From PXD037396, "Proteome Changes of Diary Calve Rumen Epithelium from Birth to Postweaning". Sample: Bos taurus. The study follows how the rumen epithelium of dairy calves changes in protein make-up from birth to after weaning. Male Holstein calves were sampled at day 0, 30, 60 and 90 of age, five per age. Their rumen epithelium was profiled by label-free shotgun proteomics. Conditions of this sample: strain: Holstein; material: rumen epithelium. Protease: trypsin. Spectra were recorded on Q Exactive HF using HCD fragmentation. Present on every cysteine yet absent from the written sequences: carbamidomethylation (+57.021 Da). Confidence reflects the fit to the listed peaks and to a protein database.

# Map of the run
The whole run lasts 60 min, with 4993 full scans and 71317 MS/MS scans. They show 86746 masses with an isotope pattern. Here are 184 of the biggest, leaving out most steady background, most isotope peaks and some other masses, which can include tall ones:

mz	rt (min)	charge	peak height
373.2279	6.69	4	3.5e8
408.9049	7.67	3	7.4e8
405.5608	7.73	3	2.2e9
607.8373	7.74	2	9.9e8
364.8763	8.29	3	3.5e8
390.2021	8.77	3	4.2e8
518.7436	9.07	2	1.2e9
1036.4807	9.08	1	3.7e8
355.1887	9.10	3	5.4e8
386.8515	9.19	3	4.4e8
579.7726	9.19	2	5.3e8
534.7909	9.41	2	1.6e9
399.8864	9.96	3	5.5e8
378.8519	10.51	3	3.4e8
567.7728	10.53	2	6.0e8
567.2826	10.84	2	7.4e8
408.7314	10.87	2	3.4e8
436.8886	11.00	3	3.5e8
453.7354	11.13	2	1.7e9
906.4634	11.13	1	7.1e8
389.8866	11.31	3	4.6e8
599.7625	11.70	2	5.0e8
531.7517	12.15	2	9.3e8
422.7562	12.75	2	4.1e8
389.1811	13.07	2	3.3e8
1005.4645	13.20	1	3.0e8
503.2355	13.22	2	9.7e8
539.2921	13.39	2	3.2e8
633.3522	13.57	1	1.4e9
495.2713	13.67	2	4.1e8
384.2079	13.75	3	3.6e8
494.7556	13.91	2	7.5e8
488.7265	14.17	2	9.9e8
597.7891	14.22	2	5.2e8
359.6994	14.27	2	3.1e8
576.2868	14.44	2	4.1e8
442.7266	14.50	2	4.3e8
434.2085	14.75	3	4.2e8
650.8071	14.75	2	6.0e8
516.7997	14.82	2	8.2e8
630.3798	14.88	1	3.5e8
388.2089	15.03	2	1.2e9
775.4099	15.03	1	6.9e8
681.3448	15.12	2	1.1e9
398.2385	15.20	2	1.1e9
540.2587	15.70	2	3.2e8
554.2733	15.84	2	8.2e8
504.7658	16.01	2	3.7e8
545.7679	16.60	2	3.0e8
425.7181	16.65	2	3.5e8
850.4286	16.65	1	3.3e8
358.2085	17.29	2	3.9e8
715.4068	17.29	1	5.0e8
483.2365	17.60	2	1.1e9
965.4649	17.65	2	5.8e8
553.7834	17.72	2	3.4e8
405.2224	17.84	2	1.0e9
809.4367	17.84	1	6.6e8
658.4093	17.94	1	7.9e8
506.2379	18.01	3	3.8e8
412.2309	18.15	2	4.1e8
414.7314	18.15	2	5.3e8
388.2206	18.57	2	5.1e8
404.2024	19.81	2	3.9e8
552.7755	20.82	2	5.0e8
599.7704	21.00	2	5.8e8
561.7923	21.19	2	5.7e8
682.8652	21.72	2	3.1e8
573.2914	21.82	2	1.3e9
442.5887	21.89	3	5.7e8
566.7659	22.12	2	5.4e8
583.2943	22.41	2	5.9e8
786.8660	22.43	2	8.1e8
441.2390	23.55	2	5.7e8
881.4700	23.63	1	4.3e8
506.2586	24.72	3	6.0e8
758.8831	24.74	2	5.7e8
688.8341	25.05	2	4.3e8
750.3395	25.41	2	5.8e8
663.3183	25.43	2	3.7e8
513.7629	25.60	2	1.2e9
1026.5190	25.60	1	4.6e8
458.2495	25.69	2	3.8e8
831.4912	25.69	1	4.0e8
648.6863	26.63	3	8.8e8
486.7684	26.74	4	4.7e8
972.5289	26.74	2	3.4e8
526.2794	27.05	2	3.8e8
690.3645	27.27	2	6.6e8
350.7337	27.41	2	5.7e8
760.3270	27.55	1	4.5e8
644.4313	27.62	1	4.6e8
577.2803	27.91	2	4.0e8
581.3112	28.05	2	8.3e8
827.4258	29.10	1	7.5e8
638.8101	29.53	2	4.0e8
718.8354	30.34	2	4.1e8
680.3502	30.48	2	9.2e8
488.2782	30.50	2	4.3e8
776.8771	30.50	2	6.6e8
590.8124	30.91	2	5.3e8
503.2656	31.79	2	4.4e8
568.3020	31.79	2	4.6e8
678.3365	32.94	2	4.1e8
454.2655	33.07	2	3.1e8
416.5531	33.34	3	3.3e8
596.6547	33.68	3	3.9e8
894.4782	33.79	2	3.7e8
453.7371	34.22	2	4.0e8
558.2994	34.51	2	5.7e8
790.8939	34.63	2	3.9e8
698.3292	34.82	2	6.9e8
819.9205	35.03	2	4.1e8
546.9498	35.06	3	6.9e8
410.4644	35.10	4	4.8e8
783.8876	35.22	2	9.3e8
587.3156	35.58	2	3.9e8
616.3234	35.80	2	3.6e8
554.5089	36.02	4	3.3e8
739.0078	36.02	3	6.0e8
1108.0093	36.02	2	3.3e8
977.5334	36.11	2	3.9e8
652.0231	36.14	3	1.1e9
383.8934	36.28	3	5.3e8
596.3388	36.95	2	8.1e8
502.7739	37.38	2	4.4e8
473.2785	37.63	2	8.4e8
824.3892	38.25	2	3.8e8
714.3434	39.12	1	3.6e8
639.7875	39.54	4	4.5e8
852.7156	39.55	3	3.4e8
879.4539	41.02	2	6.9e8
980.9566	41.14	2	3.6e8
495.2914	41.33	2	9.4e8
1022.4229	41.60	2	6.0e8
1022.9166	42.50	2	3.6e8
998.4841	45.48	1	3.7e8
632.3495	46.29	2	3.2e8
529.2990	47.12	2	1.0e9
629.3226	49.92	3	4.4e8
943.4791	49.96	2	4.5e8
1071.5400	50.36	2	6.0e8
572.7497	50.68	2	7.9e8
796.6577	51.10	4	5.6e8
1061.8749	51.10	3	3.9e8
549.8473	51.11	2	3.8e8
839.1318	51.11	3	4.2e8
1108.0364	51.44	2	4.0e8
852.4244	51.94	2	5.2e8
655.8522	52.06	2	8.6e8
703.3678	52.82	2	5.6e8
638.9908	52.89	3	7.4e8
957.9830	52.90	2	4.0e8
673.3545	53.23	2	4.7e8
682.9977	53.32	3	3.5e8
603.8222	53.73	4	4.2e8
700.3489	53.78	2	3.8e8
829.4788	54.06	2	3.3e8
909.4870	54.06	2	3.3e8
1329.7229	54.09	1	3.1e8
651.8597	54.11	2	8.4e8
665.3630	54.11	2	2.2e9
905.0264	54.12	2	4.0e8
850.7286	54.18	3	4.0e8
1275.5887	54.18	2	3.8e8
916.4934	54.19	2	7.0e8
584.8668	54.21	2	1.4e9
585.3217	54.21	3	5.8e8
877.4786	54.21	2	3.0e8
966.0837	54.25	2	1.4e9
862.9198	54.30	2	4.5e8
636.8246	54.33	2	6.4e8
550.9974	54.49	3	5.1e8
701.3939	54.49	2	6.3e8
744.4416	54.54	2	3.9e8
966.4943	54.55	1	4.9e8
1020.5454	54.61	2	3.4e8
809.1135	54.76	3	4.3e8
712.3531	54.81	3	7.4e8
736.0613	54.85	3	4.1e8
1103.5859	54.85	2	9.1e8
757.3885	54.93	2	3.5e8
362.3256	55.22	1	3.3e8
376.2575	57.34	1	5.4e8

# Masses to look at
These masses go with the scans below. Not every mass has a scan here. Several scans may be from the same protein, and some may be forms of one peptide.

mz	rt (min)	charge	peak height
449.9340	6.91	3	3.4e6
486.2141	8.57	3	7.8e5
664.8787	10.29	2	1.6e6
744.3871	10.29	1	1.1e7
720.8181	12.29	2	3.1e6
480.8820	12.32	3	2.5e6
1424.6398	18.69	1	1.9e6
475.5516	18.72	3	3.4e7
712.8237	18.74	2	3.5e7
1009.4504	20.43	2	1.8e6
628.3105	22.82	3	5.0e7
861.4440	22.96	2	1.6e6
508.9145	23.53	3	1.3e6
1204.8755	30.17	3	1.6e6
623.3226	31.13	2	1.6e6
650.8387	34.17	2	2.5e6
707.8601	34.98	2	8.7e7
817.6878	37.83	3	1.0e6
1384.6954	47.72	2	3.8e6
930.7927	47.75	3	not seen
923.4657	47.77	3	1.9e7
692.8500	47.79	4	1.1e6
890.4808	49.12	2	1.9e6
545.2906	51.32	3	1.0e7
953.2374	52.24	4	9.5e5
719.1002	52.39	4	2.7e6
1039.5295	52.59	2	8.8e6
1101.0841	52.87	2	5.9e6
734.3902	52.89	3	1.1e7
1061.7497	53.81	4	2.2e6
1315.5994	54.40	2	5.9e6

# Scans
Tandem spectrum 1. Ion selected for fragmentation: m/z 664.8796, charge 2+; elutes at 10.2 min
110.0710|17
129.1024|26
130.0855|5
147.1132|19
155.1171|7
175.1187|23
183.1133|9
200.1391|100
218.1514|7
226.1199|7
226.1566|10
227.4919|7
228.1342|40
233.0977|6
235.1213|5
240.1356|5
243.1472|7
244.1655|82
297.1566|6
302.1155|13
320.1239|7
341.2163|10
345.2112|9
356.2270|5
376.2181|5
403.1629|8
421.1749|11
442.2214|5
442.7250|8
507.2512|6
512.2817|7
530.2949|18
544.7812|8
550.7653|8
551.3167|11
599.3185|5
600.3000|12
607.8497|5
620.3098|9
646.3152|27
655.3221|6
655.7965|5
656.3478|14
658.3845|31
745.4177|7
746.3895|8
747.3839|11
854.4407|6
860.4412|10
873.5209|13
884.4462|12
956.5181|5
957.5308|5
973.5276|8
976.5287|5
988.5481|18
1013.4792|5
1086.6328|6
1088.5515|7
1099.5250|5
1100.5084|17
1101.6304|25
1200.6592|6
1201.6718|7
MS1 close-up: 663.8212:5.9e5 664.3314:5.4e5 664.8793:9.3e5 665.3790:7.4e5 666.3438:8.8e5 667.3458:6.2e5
Peak annotations: none
Top candidate: unassigned

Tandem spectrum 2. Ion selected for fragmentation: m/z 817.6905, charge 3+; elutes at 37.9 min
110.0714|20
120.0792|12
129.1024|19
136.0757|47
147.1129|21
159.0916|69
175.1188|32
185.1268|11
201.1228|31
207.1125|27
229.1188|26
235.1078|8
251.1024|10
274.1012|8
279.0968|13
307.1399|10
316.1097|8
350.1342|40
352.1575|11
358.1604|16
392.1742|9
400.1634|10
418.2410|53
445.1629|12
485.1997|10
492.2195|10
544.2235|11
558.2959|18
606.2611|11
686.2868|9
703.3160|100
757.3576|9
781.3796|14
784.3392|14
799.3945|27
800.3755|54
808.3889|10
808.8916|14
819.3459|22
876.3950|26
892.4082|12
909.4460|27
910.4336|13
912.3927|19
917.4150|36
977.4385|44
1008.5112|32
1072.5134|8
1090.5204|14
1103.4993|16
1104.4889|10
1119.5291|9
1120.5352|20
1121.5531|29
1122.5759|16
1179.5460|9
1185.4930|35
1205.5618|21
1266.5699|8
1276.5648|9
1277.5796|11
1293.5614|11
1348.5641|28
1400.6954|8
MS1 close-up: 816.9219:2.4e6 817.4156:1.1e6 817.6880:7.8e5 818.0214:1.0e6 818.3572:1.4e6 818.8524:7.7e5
Peak annotations: 147.1129 [y1] | 307.1399 [y2] | 492.2195 [y4] | 606.2611 [y5] | 703.3160 [y6] | 352.1575 [y6(2+)] | 917.4150 [y8] | 1103.4993 [y9] | 1266.5699 [y10] | 445.1629 [b3] | 784.3392 [b6] | 912.3927 [b7] | 1185.4930 [b10] | 1348.5641 [b11] | 129.1024 [y1-18] | 686.2868 [y6-17] | 274.1012 [int SGE] | 350.1342 [int GEY] | 110.0714 [imm H] | 120.0792 [imm F] | 136.0757 [imm Y] | 159.0916 [imm W]
Top candidate: FCHPELQSGEYWVDPNQGCK
Confidence in the match: high, 99%
From: Collagen type III alpha 1 chain (COL3A1, Q08E14)

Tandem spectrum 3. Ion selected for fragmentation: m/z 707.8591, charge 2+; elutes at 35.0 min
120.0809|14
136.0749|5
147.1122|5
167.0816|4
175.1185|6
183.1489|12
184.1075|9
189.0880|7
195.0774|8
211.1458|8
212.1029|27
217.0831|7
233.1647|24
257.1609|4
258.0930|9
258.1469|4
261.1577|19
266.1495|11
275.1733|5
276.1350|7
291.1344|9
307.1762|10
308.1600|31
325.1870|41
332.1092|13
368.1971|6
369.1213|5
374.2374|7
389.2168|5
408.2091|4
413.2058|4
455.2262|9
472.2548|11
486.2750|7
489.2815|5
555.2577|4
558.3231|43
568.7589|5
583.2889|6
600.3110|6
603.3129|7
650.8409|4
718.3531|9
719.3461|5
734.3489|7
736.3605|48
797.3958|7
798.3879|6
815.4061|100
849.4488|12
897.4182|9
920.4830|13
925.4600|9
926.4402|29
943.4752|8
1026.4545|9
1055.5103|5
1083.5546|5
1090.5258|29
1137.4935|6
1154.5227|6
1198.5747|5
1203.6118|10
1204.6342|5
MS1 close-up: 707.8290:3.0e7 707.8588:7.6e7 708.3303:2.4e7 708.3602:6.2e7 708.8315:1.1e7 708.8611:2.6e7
Peak annotations: 147.1122 [y1] | 261.1577 [y2] | 374.2374 [y3] | 558.3231 [y5] | 718.3531 [y6] | 815.4061 [y7] | 408.2091 [y7(2+)] | 943.4752 [y8] | 1090.5258 [y9] | 1203.6118 [y10] | 650.8409 [y11(2+)] | 212.1029 [b2] | 325.1870 [b3] | 472.2548 [b4] | 600.3110 [b5] | 797.3958 [y7-18] | 798.3879 [y7-17] | 925.4600 [y8-18] | 926.4402 [y8-17] | 195.0774 [b2-17] | 307.1762 [b3-18] | 308.1600 [b3-17] | 455.2262 [b4-17] | 583.2889 [b5-17] | 184.1075 [a2] | 183.1489 [int PL-28] | 211.1458 [int PL] | 276.1350 [int FQ] | 389.2168 [int LFQ] | 555.2577 [int PCPSL] | 120.0809 [imm F]
Top candidate: NPLFQPCPSLNK
Confidence in the match: high, 99%
From: Hydroxyacyl-coenzyme A dehydrogenase, mitochondrial (HADH, F1N338)

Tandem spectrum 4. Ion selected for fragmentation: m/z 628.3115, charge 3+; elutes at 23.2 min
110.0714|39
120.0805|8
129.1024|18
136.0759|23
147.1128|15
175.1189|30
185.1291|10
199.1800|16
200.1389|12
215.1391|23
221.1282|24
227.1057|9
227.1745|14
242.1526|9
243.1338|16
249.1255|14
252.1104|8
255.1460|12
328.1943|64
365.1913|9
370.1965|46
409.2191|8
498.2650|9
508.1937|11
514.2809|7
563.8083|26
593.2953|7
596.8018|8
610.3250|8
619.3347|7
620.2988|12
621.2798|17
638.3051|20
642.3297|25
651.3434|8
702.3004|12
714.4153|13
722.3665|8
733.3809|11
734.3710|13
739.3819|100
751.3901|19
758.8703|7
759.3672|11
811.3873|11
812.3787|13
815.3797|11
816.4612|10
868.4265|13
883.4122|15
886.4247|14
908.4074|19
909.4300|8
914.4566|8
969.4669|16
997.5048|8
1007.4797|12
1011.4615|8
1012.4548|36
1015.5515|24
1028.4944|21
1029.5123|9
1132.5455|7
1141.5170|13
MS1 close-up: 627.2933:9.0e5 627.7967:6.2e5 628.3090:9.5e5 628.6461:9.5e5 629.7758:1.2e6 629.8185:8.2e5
Peak annotations: 175.1189 [y1] | 514.2809 [y4] | 642.3297 [y6] | 739.3819 [y7] | 370.1965 [y7(2+)] | 868.4265 [y8] | 969.4669 [y9] | 1132.5455 [y10] | 638.3051 [b5] | 751.3901 [b6] | 914.4566 [b7] | 249.1255 [y4-17(2+)] | 722.3665 [y7-17] | 508.1937 [b4-17] | 620.2988 [b5-18] | 621.2798 [b5-17] | 733.3809 [b6-18] | 734.3710 [b6-17] | 997.5048 [b8-18] | 199.1800 [int LL-28] | 227.1745 [int LL] | 110.0714 [imm H] | 136.0759 [imm Y]
Top candidate: QHMQLLYTEPGATHTR
Confidence in the match: high, 99%
From: Collagen type XVIII alpha 1 chain (COL18A1, F1N6W9)

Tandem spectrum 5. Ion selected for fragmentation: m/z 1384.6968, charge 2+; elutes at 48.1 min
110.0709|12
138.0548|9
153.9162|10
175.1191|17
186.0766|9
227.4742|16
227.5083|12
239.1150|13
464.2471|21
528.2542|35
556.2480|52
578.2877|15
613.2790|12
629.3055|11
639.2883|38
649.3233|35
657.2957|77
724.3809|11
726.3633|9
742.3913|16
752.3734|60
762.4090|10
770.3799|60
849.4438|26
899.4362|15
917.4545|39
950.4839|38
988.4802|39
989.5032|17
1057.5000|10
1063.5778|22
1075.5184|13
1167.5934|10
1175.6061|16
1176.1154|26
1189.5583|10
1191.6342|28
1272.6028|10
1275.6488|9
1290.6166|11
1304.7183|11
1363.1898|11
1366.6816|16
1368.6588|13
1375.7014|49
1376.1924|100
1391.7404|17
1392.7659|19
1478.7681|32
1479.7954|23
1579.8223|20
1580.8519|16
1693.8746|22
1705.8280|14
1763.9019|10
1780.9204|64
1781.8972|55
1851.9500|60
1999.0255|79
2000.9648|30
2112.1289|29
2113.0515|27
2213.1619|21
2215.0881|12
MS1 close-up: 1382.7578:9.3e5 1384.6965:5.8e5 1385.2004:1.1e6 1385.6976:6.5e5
Peak annotations: 175.1191 [y1] | 464.2471 [y4] | 578.2877 [y5] | 649.3233 [y6] | 762.4090 [y7] | 849.4438 [y8] | 950.4839 [y9] | 1063.5778 [y10] | 1191.6342 [y11] | 1304.7183 [y12] | 1391.7404 [y13] | 1478.7681 [y14] | 1579.8223 [y15] | 1693.8746 [y16] | 1780.9204 [y17] | 1851.9500 [y18] | 1999.0255 [y19] | 2112.1289 [y20] | 2213.1619 [y21] | 1175.6061 [y22(2+)] | 1275.6488 [y24(2+)] | 556.2480 [b5] | 657.2957 [b6] | 770.3799 [b7] | 917.4545 [b8] | 988.4802 [b9] | 1075.5184 [b10] | 1189.5583 [b11] | 1290.6166 [b12] | 1705.8280 [b16] | 1763.9019 [y17-17] | 639.2883 [b6-18] | 752.3734 [b7-18] | 899.4362 [b8-18] | 1057.5000 [b10-18] | 1272.6028 [b12-18] | 528.2542 [a5] | 629.3055 [a6] | 742.3913 [a7] | 1375.7014 [parent-18(2+)] | 1376.1924 [parent-17(2+)] | 239.1150 [int HT] | 110.0709 [imm H] | 1176.1154 [y22(2+)+i]
Top candidate: FAAEHTIFASNTSSLQITSLANSTTR
Confidence in the match: high, 99%
From: Hydroxyacyl-coenzyme A dehydrogenase, mitochondrial (HADH, F1N338)

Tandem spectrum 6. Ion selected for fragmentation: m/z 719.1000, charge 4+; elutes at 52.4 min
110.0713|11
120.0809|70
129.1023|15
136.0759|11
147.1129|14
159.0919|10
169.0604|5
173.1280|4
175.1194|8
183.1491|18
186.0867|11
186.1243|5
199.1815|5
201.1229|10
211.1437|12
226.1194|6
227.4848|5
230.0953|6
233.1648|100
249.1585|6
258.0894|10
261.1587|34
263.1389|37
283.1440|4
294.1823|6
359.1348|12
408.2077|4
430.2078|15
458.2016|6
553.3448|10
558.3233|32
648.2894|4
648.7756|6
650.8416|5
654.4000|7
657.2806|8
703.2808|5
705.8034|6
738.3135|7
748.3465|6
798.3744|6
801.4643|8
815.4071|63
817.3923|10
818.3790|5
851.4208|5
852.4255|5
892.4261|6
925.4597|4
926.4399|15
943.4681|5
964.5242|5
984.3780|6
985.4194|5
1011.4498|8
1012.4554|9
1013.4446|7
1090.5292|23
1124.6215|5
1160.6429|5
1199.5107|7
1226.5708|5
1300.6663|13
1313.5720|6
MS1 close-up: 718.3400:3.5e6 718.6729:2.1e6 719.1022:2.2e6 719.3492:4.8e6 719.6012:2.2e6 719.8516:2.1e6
Against scan 3, this peptide measures about 1458.67 Da heavier. Recurring here: scan 3's y1, y5, y7, y7(2+), y8, y9 and y11(2+).
Peak annotations: 147.1129 [y1] | 558.3233 [y5] | 815.4071 [y7] | 408.2077 [y7(2+)] | 943.4681 [y8] | 1090.5292 [y9] | 1300.6663 [y11] | 650.8416 [y11(2+)] | 261.1587 [b2] | 892.4261 [b15(2+)] | 129.1023 [y1-18] | 798.3744 [y7-17] | 925.4597 [y8-18] | 926.4399 [y8-17] | 851.4208 [b7-18] | 1313.5720 [b11-18] | 657.2806 [b11-18(2+)] | 233.1648 [a2] | 173.1280 [int SL-28] | 183.1491 [int PL-28] | 201.1229 [int SL] | 211.1437 [int PL] | 226.1194 [int QP] | 230.0953 [int PC-28] | 258.0894 [int PC] | 359.1348 [int DGW] | 110.0713 [imm H] | 120.0809 [imm F] | 159.0919 [imm W]
Top candidate: FILDGWHEMDSKNPLFQPCPSLNK
Confidence in the match: fairly high, 90%
From: Hydroxyacyl-coenzyme A dehydrogenase, mitochondrial (HADH, F1N338)

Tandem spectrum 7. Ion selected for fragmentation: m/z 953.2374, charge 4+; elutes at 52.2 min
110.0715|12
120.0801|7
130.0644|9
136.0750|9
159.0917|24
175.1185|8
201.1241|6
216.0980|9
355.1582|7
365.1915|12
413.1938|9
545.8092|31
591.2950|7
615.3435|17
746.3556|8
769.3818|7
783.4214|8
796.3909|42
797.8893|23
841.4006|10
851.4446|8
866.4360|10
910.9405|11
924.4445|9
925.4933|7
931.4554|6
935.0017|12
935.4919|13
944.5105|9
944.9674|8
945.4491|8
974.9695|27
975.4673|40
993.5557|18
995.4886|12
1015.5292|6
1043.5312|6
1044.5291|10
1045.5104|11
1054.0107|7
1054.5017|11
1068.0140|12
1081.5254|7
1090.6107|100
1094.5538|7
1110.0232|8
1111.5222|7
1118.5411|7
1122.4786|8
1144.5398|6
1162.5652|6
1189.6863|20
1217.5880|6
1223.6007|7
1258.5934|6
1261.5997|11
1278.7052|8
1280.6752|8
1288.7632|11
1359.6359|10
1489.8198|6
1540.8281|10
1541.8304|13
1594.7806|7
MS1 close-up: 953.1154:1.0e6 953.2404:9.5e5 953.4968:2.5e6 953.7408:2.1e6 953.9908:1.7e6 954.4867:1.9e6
Peak annotations: 783.4214 [y7] | 993.5557 [y9] | 1090.6107 [y10] | 545.8092 [y10(2+)] | 1189.6863 [y11] | 1288.7632 [y12] | 413.1938 [b3] | 931.4554 [b8] | 1044.5291 [b9] | 591.2950 [b10(2+)] | 1280.6752 [b11] | 1594.7806 [b14] | 797.8893 [b14(2+)] | 910.9405 [b16(2+)] | 974.9695 [b17(2+)] | 1068.0140 [b18(2+)] | 1118.5411 [b19(2+)] | 1261.5997 [b22(2+)] | 841.4006 [b22(3+)] | 1110.0232 [b19-17(2+)] | 1217.5880 [b21-17(2+)] | 201.1241 [int IS] | 216.0980 [int SQ] | 110.0715 [imm H] | 120.0801 [imm F] | 159.0917 [imm W] | 975.4673 [b17(2+)+i]
Top candidate: FQHFATQAIHVGQEPEQWTSQAVVPPISLSTTFK
Confidence in the match: fairly high, 90%
From: Cystathionine gamma-lyase (CTH, Q58DW2)

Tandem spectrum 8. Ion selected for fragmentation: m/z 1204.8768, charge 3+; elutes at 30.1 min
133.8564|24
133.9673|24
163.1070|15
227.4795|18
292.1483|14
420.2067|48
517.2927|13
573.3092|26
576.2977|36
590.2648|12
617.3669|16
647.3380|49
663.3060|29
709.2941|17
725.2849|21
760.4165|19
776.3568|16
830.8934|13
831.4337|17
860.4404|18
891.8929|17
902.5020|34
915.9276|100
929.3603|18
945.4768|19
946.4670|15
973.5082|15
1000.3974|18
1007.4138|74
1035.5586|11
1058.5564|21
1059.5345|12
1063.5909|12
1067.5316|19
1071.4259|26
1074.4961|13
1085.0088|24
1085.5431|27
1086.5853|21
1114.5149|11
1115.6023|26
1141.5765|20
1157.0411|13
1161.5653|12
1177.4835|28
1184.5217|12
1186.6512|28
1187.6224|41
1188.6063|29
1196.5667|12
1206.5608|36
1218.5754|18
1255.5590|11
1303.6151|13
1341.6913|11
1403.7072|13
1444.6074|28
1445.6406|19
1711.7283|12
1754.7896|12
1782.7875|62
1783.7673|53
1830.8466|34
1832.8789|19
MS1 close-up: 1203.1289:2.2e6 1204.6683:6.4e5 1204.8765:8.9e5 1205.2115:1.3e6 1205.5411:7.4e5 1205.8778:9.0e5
Peak annotations: none
Top candidate: none found

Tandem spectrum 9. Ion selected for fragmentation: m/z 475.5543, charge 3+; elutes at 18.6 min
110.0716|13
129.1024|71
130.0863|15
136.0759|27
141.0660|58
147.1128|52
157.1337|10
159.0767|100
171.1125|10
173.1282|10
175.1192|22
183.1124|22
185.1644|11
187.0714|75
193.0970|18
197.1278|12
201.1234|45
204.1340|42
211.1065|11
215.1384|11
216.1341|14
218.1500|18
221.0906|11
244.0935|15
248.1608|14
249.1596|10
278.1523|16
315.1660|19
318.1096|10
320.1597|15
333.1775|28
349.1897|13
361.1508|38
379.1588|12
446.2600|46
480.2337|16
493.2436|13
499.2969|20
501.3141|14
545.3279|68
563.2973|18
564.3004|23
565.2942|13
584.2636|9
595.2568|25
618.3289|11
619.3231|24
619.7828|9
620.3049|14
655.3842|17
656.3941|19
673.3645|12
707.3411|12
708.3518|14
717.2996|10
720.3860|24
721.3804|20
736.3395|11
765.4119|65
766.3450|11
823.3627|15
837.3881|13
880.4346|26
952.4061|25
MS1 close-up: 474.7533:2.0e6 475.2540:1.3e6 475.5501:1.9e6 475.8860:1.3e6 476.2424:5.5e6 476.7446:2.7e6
Peak annotations: 147.1128 [y1] | 278.1523 [y2] | 349.1897 [y3] | 480.2337 [y4] | 595.2568 [y5] | 708.3518 [y6] | 823.3627 [y7] | 952.4061 [y8] | 584.2636 [y10(2+)] | 619.7828 [y11(2+)] | 187.0714 [b2] | 717.2996 [b7] | 129.1024 [y1-18] | 130.0863 [y1-17] | 159.0767 [a2] | 318.1096 [int DMA]
Top candidate: GEASKEDIDMAMK
Confidence in the match: high, 99%
From: Hydroxyacyl-coenzyme A dehydrogenase, mitochondrial (HADH, F1N338)
Probable second peptide in the scan: ADGYVLEGK (2+, m/z 476.24): 204.1340 [y2] | 244.0935 [b3] | 333.1775 [y3] | 446.2600 [y4] | 545.3279 [y5] | 765.4119 [y7] | 880.4346 [y8]

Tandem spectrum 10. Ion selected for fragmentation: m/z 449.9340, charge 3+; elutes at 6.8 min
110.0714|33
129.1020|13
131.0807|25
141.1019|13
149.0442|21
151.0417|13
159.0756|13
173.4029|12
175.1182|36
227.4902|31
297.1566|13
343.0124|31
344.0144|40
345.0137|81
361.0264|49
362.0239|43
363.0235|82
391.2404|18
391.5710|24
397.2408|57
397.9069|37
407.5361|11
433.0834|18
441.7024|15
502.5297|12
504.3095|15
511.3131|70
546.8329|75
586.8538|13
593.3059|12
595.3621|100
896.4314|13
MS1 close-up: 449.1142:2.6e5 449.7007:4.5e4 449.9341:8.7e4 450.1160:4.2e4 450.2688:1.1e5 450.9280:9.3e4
Peak annotations: none
Top candidate: none found

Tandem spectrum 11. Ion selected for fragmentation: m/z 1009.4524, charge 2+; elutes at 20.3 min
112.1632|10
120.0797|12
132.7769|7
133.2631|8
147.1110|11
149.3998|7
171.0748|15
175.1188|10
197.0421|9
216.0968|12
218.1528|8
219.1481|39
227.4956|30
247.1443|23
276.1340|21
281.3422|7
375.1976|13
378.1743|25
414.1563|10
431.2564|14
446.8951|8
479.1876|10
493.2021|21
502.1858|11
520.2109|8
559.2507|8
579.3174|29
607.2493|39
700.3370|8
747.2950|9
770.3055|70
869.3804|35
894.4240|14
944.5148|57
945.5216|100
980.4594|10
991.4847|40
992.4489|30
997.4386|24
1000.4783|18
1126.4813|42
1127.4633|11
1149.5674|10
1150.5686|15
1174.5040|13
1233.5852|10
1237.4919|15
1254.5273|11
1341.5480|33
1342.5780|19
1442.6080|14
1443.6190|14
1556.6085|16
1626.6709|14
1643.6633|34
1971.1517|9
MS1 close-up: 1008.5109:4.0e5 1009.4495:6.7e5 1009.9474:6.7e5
Peak annotations: 147.1110 [y1] | 218.1528 [y2] | 378.1743 [y3] | 493.2021 [y4] | 607.2493 [y5] | 770.3055 [y6] | 869.3804 [y7] | 997.4386 [y8] | 1126.4813 [y9] | 1254.5273 [y10] | 1341.5480 [y11] | 1442.6080 [y12] | 1643.6633 [y14] | 247.1443 [b2] | 375.1976 [b3] | 1237.4919 [y10-17] | 1626.6709 [y14-17] | 559.2507 [b5-17] | 219.1481 [a2] | 216.0968 [int QS] | 276.1340 [int FQ] | 120.0797 [imm F] | 1443.6190 [y12+i]
Top candidate: VFQSNTSQEQVYNDCAK
Confidence in the match: high, 99%
From: Kinesin-like protein (KIF5B, A0A3Q1MXL6)

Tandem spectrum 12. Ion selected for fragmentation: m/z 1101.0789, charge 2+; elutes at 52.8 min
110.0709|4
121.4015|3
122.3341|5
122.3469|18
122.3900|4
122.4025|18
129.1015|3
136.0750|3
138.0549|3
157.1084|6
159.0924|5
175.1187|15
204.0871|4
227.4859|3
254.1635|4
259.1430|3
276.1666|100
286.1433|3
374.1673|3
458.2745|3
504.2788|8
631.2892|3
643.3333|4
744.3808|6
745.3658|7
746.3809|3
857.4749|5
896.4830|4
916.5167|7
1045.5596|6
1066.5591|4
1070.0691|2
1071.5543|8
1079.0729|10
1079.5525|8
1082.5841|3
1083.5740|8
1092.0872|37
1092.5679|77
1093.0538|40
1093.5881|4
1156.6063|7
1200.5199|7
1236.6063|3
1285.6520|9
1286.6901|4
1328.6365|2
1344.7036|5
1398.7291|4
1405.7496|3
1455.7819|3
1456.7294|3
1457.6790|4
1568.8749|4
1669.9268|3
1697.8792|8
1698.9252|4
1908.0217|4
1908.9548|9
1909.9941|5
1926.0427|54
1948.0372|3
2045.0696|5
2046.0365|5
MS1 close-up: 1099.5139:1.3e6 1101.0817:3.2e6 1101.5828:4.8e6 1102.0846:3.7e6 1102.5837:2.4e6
Peak annotations: 175.1187 [y1] | 276.1666 [y2] | 504.2788 [y4] | 916.5167 [y8] | 1045.5596 [y9] | 1344.7036 [y12] | 1948.0372 [y17] | 2045.0696 [y18] | 254.1635 [b2] | 744.3808 [b6] | 857.4749 [b7] | 1156.6063 [b10] | 1285.6520 [b11] | 643.3333 [b11(2+)] | 1398.7291 [b12] | 1455.7819 [b13] | 1697.8792 [b15] | 157.1084 [y1-18] | 259.1430 [y2-17] | 374.1673 [y3-17] | 896.4830 [b8-18] | 1908.0217 [b17-18] | 1908.9548 [b17-17] | 1092.0872 [parent-18(2+)] | 1092.5679 [parent-17(2+)]
Top candidate: RPFTQNLGLEELGIELDTR
Confidence in the match: high, 99%
From: Dihydrolipoyl dehydrogenase, mitochondrial (DLD, F1N206)

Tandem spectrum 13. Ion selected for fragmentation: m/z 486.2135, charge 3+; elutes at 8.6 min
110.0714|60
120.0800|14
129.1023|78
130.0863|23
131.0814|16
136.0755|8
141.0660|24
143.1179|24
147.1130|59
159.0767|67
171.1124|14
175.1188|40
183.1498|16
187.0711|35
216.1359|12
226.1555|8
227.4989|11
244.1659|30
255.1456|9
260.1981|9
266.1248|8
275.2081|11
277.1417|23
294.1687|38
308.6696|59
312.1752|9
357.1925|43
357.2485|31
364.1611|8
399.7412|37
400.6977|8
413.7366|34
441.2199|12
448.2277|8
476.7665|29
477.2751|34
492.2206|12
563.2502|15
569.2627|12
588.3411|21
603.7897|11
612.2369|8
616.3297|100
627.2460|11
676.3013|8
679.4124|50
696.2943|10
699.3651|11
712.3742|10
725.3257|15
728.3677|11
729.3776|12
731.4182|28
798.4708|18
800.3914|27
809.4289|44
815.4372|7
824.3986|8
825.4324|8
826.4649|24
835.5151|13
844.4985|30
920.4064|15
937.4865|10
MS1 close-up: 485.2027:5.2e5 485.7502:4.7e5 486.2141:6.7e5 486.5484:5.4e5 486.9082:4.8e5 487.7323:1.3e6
Compared with scan 9, this peptide measures about 31.98 Da heavier. Recurring here: that scan's b2 and y1. Moved by the same mass: scan 9's y5 to 627.2460.
Peak annotations: 147.1130 [y1] | 627.2460 [y5] | 187.0711 [b2] | 129.1023 [y1-18] | 130.0863 [y1-17] | 563.2502 [y5-64] | 920.4064 [y8-64] | 159.0767 [a2]
Top candidate: GEASKEDIDM(ox)AM(ox)K
Confidence in the match: fairly high, 90%
From: Hydroxyacyl-coenzyme A dehydrogenase, mitochondrial (HADH, F1N338)

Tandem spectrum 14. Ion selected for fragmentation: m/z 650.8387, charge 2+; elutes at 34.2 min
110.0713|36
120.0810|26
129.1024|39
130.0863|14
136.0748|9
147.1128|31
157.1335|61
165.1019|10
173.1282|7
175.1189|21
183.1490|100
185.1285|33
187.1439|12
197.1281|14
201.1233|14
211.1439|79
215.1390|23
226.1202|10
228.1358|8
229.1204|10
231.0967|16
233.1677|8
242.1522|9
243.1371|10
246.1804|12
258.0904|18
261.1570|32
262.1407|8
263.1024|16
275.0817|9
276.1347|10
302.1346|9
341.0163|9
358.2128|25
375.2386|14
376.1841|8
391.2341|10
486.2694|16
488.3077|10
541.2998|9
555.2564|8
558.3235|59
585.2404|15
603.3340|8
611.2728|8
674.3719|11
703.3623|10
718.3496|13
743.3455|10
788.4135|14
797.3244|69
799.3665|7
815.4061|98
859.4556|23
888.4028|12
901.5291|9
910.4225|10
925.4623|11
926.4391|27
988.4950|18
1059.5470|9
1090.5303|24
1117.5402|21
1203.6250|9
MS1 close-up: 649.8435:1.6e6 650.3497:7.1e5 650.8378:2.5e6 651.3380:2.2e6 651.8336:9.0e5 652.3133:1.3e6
Relative to scan 3, the neutral mass is about 114.04 Da lighter. Recurring here: scan 3's y1, y2, y5, y6, y7, y9 and y10. Shifted by that mass: scan 3's b3 to 211.1439 (b2 here), b4 to 358.2128 (b3 here), b5 to 486.2694 (b4 here).
Peak annotations: 147.1128 [y1] | 261.1570 [y2] | 558.3235 [y5] | 718.3496 [y6] | 815.4061 [y7] | 1090.5303 [y9] | 1203.6250 [y10] | 211.1439 [b2] | 358.2128 [b3] | 486.2694 [b4] | 743.3455 [b6] | 129.1024 [y1-18] | 130.0863 [y1-17] | 541.2998 [y5-17] | 925.4623 [y8-18] | 926.4391 [y8-17] | 910.4225 [b8-17] | 183.1490 [a2] | 173.1282 [int SL-28] | 201.1233 [int SL] | 226.1202 [int QP] | 228.1358 [int LN] | 258.0904 [int PC] | 276.1347 [int FQ] | 555.2564 [int PCPSL] | 120.0810 [imm F]
Top candidate: PLFQPCPSLNK
Confidence in the match: high, 99%
From: Hydroxyacyl-coenzyme A dehydrogenase, mitochondrial (HADH, F1N338)

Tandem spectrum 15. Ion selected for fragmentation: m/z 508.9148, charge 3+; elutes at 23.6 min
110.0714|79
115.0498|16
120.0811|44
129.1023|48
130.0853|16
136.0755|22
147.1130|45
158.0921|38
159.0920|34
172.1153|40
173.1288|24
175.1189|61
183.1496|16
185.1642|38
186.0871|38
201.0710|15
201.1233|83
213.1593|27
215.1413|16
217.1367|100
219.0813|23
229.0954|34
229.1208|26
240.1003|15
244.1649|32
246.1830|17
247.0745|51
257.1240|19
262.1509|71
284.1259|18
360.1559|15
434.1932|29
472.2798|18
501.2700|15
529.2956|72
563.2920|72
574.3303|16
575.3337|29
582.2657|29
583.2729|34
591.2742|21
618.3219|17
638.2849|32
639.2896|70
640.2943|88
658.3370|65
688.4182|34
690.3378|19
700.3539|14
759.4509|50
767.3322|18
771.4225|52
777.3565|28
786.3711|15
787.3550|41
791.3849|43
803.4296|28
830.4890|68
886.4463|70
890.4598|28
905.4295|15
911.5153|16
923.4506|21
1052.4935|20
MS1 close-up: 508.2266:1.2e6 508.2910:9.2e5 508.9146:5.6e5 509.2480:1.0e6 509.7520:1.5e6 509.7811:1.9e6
Peak annotations: 147.1130 [y1] | 923.4506 [y8] | 1052.4935 [y9] | 360.1559 [b3] | 129.1023 [y1-18] | 130.0853 [y1-17] | 905.4295 [y8-18] | 217.1367 [a2] | 110.0714 [imm H]
Top candidate: MIDIEACAHTVHK
Confidence in the match: fairly high, 90%
From: Cystathionine gamma-lyase (CTH, Q58DW2)
Probable second peptide in the scan: MDIEGPEVK (2+, m/z 509.25): 246.1830 [y2] | 247.0745 [b2] | 472.2798 [y4] | 529.2956 [y5] | 658.3370 [y6] | 771.4225 [y7] | 886.4463 [y8]

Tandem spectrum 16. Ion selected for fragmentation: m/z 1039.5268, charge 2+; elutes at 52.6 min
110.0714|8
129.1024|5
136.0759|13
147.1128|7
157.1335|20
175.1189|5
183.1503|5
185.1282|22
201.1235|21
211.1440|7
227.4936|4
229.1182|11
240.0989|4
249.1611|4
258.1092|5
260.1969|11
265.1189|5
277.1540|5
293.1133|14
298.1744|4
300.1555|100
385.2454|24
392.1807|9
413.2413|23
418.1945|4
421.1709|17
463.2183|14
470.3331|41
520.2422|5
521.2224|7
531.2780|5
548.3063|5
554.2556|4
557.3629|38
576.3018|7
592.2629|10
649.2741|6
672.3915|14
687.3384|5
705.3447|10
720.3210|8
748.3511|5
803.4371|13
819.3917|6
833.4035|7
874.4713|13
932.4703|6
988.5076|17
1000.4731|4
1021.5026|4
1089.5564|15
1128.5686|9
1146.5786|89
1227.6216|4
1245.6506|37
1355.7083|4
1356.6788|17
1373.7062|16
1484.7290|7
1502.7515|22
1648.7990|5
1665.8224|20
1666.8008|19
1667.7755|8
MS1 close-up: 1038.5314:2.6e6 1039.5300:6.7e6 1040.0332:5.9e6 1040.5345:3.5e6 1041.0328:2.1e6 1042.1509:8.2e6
Peak annotations: 147.1128 [y1] | 260.1969 [y2] | 470.3331 [y4] | 557.3629 [y5] | 672.3915 [y6] | 803.4371 [y7] | 874.4713 [y8] | 988.5076 [y9] | 1089.5564 [y10] | 1146.5786 [y11] | 1245.6506 [y12] | 1373.7062 [y13] | 1502.7515 [y14] | 1665.8224 [y15] | 185.1282 [b2] | 300.1555 [b3] | 413.2413 [b4] | 576.3018 [b5] | 705.3447 [b6] | 833.4035 [b7] | 932.4703 [b8] | 129.1024 [y1-18] | 1128.5686 [y11-18] | 1355.7083 [y13-18] | 1356.6788 [y13-17] | 1484.7290 [y14-18] | 1648.7990 [y15-17] | 687.3384 [b6-18] | 157.1335 [a2] | 385.2454 [a4] | 548.3063 [a5] | 183.1503 [int PL-28] | 201.1235 [int ID-28] | 211.1440 [int PL] | 229.1182 [int ID] | 240.0989 [int EQ-18] | 249.1611 [int IY-28] | 258.1092 [int EQ] | 265.1189 [int YE-28] | 277.1540 [int IY] | 293.1133 [int YE] | 298.1744 [int SPL] | 392.1807 [int DIY] | 421.1709 [int YEQ] | 520.2422 [int YEQV] | 521.2224 [int DIYE] | 136.0759 [imm Y]
Top candidate: AIDIYEQVGTNAMDSPLLK
Confidence in the match: high, 99%
From: Alpha-soluble NSF attachment protein (NAPA, P81125)

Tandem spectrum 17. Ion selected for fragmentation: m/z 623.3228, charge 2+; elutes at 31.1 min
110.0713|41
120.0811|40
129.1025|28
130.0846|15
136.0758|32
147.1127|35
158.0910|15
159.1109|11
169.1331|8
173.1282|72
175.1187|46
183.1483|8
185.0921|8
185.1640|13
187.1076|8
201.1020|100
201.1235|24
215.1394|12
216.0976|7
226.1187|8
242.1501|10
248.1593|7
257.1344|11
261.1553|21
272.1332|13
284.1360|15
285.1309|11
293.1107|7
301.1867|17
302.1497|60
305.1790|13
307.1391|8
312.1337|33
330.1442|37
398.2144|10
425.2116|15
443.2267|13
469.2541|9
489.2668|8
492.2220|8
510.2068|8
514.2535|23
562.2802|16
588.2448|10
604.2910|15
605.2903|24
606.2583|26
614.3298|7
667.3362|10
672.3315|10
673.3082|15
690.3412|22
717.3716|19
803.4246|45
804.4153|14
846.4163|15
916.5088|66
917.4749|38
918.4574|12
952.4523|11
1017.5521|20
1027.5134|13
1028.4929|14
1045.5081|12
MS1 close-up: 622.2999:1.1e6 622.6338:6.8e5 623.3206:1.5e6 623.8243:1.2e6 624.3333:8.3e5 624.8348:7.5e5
Peak annotations: 147.1127 [y1] | 261.1553 [y2] | 489.2668 [y4] | 604.2910 [y5] | 717.3716 [y6] | 846.4163 [y7] | 1045.5081 [y9] | 201.1235 [b2] | 129.1025 [y1-18] | 130.0846 [y1-17] | 1027.5134 [y9-18] | 1028.4929 [y9-17] | 514.2535 [y9-18(2+)] | 173.1282 [a2] | 301.1867 [a3]
Top candidate: SLQAELDEVNK
Confidence in the match: high, 99%
From: Occludin (OCLN, A2VE81)

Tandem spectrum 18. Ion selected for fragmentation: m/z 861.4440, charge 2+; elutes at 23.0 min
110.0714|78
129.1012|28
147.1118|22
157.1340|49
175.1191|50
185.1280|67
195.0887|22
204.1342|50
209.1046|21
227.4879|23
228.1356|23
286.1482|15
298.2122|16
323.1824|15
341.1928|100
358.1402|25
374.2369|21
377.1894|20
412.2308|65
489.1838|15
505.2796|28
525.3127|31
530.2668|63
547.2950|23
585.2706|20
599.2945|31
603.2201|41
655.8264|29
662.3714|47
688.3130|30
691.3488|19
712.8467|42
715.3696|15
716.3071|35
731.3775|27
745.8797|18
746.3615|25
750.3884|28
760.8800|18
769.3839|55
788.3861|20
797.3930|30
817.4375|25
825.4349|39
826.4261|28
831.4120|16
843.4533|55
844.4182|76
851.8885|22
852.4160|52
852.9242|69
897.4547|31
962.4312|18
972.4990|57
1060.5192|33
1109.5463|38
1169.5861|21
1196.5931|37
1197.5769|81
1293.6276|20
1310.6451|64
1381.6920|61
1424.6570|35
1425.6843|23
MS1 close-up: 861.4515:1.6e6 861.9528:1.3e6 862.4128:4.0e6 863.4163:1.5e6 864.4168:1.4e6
Peak annotations: 147.1118 [y1] | 204.1342 [y2] | 341.1928 [y3] | 412.2308 [y4] | 525.3127 [y5] | 662.3714 [y6] | 825.4349 [y7] | 972.4990 [y8] | 1109.5463 [y9] | 1196.5931 [y10] | 1424.6570 [y12] | 712.8467 [y12(2+)] | 769.3839 [y13(2+)] | 185.1280 [b2] | 298.2122 [b3] | 750.3884 [b7] | 897.4547 [b8] | 1060.5192 [b9] | 1197.5769 [b10] | 599.2945 [b10(2+)] | 1310.6451 [b11] | 655.8264 [b11(2+)] | 1381.6920 [b12] | 691.3488 [b12(2+)] | 788.3861 [b14(2+)] | 129.1012 [y1-18] | 323.1824 [y3-18] | 760.8800 [y13-17(2+)] | 1293.6276 [b11-17] | 157.1340 [a2] | 1169.5861 [a10] | 852.9242 [parent-17(2+)] | 195.0887 [int HG] | 209.1046 [int AH] | 228.1356 [int LN] | 110.0714 [imm H]
Top candidate: ALLNNSHFYHLAHGK
Confidence in the match: high, 99%
From: Dihydrolipoyl dehydrogenase, mitochondrial (DLD, F1N206)

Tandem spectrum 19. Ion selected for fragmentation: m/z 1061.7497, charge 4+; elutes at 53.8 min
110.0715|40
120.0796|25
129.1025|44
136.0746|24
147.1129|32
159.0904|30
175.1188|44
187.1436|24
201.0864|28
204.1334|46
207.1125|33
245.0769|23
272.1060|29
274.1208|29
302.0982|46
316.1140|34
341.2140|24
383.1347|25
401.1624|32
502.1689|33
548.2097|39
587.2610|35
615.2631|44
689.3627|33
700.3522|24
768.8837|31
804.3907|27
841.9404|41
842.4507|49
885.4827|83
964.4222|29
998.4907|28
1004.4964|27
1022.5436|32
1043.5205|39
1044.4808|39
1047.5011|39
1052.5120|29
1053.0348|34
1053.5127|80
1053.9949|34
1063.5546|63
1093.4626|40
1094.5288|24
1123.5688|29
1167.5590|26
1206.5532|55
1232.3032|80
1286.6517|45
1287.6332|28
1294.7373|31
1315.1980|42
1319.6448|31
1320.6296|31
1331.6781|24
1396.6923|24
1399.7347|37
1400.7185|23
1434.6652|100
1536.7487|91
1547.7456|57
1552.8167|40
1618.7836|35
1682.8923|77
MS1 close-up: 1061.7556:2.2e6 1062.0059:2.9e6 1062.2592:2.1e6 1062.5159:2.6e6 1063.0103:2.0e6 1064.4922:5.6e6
Peak annotations: 147.1129 [y1] | 204.1334 [y2] | 885.4827 [y8] | 1022.5436 [y9] | 1123.5688 [y10] | 1286.6517 [y11] | 1399.7347 [y12] | 1682.8923 [y15] | 841.9404 [y15(2+)] | 1167.5590 [y20(2+)] | 201.0864 [b2] | 316.1140 [b3] | 502.1689 [b5] | 615.2631 [b6] | 129.1025 [y1-18] | 302.0982 [int DEG] | 110.0715 [imm H] | 136.0746 [imm Y] | 159.0904 [imm W]
Top candidate: AEDEGIICVEGMAGGAVHIDYNCVPSVIYTHPEVAWVGK selected as M+1
Confidence in the match: low, 60%
Also possible: AEDEGIICVEGMAGGAVHIDYN(deam)CVPSVIYTHPEVAWVGK [very low, 15%]
From: Dihydrolipoyl dehydrogenase, mitochondrial (DLD, F1N206), if the peptide is right

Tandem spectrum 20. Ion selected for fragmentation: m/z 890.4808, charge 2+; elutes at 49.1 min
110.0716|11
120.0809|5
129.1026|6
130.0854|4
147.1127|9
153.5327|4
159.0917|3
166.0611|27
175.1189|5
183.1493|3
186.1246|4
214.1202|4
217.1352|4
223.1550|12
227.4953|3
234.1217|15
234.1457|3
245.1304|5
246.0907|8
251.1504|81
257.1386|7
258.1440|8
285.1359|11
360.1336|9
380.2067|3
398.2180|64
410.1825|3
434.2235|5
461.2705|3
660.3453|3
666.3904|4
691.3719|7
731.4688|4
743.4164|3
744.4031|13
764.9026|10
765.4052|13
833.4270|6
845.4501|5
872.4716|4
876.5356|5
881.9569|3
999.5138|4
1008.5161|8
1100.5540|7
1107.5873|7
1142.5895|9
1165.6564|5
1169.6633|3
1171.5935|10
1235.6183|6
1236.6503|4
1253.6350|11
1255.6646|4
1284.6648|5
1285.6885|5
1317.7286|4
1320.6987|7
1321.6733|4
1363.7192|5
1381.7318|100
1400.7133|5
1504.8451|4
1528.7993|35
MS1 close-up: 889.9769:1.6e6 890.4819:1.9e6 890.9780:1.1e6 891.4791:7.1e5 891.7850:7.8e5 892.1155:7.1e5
Peak annotations: 175.1189 [y1] | 666.3904 [y6] | 876.5356 [y8] | 245.1304 [b2] | 217.1352 [a2] | 881.9569 [parent-17(2+)]
Top candidate: MLLDQDTSPLPSPLPR
Confidence in the match: low, 55%
From: NFATC2-interacting protein (NFATC2IP, F6QF17), if the peptide is right

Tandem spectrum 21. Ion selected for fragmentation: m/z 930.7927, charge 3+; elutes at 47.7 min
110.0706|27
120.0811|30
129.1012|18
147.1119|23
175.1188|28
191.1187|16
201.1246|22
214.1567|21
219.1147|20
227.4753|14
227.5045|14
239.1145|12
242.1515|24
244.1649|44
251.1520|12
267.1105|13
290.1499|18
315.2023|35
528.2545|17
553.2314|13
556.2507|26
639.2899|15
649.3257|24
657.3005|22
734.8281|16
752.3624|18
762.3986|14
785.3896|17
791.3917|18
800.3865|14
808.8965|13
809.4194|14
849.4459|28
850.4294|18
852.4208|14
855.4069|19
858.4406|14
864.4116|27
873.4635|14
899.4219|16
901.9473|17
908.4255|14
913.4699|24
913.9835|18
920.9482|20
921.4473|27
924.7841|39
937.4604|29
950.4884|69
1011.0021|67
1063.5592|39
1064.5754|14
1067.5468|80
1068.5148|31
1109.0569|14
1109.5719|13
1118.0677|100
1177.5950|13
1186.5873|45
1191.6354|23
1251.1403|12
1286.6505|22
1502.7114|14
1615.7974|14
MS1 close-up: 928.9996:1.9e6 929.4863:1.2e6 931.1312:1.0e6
Peak annotations: none
Top candidate: unassigned

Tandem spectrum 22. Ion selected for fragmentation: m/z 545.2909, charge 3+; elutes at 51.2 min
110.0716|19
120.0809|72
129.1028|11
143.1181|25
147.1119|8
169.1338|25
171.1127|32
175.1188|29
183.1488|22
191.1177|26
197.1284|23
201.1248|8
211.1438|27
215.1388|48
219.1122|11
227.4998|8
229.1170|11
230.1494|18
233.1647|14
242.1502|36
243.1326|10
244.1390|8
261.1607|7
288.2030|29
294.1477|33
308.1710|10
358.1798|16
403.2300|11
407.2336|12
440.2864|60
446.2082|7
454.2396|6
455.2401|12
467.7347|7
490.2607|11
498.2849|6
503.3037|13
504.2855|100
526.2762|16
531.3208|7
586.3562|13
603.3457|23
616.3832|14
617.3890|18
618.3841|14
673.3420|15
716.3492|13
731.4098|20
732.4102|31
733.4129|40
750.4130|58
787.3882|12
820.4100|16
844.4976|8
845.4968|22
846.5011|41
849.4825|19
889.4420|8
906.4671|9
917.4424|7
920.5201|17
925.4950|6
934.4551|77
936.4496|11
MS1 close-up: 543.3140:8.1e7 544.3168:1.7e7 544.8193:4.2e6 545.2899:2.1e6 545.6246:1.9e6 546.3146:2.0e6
Peak annotations: 147.1119 [y1] | 294.1477 [y2] | 407.2336 [y3] | 504.2855 [y4] | 603.3457 [y5] | 219.1122 [b2] | 526.2762 [b5] | 673.3420 [b6] | 820.4100 [b7] | 934.4551 [b8] | 467.7347 [b8(2+)] | 129.1028 [y1-18] | 230.1494 [y2-64] | 440.2864 [y4-64] | 917.4424 [b8-17] | 191.1177 [a2] | 498.2849 [a5] | 308.1710 [int GLH] | 358.1798 [int PLM(ox)] | 455.2401 [int GLHF] | 110.0716 [imm H] | 120.0809 [imm F]
Top candidate: FAGLHFFNPVPLM(ox)K
Confidence in the match: high, 99%
From: Hydroxyacyl-coenzyme A dehydrogenase, mitochondrial (HADH, F1N338)
Probable second peptide in the scan: GLAVFISDIR (2+, m/z 545.82): 171.1127 [b2] | 175.1188 [y1] | 242.1502 [b3] | 288.2030 [y2] | 403.2300 [y3] | 490.2607 [y4] | 750.4130 [y6] | 849.4825 [y7] | 920.5201 [y8]

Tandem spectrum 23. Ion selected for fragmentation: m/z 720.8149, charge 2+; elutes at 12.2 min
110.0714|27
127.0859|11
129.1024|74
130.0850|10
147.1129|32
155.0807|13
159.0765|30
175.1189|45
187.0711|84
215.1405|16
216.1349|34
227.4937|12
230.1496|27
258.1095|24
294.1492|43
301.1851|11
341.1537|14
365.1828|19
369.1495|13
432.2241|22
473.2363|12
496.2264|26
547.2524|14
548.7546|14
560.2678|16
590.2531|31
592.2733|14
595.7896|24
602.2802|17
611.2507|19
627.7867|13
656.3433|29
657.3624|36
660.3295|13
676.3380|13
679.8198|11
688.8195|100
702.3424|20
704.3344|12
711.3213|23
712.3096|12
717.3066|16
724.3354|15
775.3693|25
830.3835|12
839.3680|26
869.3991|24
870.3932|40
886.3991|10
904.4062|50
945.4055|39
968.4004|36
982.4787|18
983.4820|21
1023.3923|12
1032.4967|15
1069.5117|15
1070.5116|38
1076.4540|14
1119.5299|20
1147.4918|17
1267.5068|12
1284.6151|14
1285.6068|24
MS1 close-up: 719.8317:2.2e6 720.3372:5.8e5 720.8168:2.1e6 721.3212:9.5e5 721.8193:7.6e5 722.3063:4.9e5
Compared with scan 13, this peptide measures about 16.00 Da lighter. Recurring here: scan 13's b2 and y1. Shifted by that mass: that scan's y5 to 611.2507.
Peak annotations: 147.1129 [y1] | 294.1492 [y2] | 365.1828 [y3] | 496.2264 [y4] | 611.2507 [y5] | 724.3354 [y6] | 839.3680 [y7] | 968.4004 [y8] | 548.7546 [y9(2+)] | 592.2733 [y10(2+)] | 627.7867 [y11(2+)] | 187.0711 [b2] | 258.1095 [b3] | 473.2363 [b5] | 602.2802 [b6] | 717.3066 [b7] | 830.3835 [b8] | 945.4055 [b9] | 1076.4540 [b10] | 1147.4918 [b11] | 129.1024 [y1-18] | 130.0850 [y1-17] | 230.1496 [y2-64] | 301.1851 [y3-64] | 432.2241 [y4-64] | 547.2524 [y5-64] | 775.3693 [y7-64] | 904.4062 [y8-64] | 1032.4967 [y9-64] | 1119.5299 [y10-64] | 560.2678 [y10-64(2+)] | 595.7896 [y11-64(2+)] | 159.0765 [a2] | 688.8195 [parent-64(2+)] | 712.3096 [parent-17(2+)]
Top candidate: GEASKEDIDMAM(ox)K
Confidence in the match: fairly high, 90%
From: Hydroxyacyl-coenzyme A dehydrogenase, mitochondrial (HADH, F1N338)

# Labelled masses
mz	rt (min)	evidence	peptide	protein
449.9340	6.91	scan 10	unknown	-
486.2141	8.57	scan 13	GEASKEDIDM(ox)AM(ox)K	HADH
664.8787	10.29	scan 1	unknown	-
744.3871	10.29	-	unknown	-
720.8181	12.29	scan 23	GEASKEDIDMAM(ox)K	HADH
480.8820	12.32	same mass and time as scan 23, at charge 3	GEASKEDIDMAM(ox)K	HADH
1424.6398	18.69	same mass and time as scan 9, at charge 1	GEASKEDIDMAMK	HADH
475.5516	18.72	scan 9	GEASKEDIDMAMK	HADH
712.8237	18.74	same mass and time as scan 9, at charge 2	GEASKEDIDMAMK	HADH
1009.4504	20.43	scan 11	VFQSNTSQEQVYNDCAK	KIF5B
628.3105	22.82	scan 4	QHMQLLYTEPGATHTR	COL18A1
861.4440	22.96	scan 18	ALLNNSHFYHLAHGK	DLD
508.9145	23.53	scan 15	MIDIEACAHTVHK	CTH
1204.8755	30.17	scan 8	unknown	-
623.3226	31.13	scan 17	SLQAELDEVNK	OCLN
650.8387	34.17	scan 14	PLFQPCPSLNK	HADH
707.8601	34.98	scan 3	NPLFQPCPSLNK	HADH
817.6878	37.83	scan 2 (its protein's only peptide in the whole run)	FCHPELQSGEYWVDPNQGCK	COL3A1 (rests on one peptide)
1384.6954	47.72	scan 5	FAAEHTIFASNTSSLQITSLANSTTR	HADH
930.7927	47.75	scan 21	unknown	-
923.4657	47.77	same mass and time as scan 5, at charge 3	FAAEHTIFASNTSSLQITSLANSTTR	HADH
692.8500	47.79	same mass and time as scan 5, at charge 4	FAAEHTIFASNTSSLQITSLANSTTR	HADH
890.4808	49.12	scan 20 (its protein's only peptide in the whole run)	MLLDQDTSPLPSPLPR (uncertain)	NFATC2IP, if the peptide is right (rests on one peptide)
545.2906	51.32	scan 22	FAGLHFFNPVPLM(ox)K	HADH
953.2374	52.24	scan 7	FQHFATQAIHVGQEPEQWTSQAVVPPISLSTTFK	CTH
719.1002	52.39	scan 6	FILDGWHEMDSKNPLFQPCPSLNK	HADH
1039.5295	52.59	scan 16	AIDIYEQVGTNAMDSPLLK	NAPA
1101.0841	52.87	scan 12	RPFTQNLGLEELGIELDTR	DLD
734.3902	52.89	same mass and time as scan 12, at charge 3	RPFTQNLGLEELGIELDTR	DLD
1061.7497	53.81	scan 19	AEDEGIICVEGMAGGAVHIDYNCVPSVIYTHPEVAWVGK selected as M+1 (uncertain)	DLD, if the peptide is right
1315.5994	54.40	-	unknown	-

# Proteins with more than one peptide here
- Scans 3, 5, 6, 9, 13, 14, 22 and 23: 6 peptides of Hydroxyacyl-coenzyme A dehydrogenase, mitochondrial (HADH, F1N338). These scans cover residues 137-162, 166-179, 237-249 and 272-295 of its 314 residues.
- Scans 7 and 15: 2 peptides of Cystathionine gamma-lyase (CTH, Q58DW2). These scans cover residues 15-48 and 166-178 of its 405 residues.
- Scans 12 and 18: 2 peptides of Dihydrolipoyl dehydrogenase, mitochondrial (DLD, F1N206). These scans cover residues 90-104 and 316-334 of its 509 residues. Scan 19 may belong here too.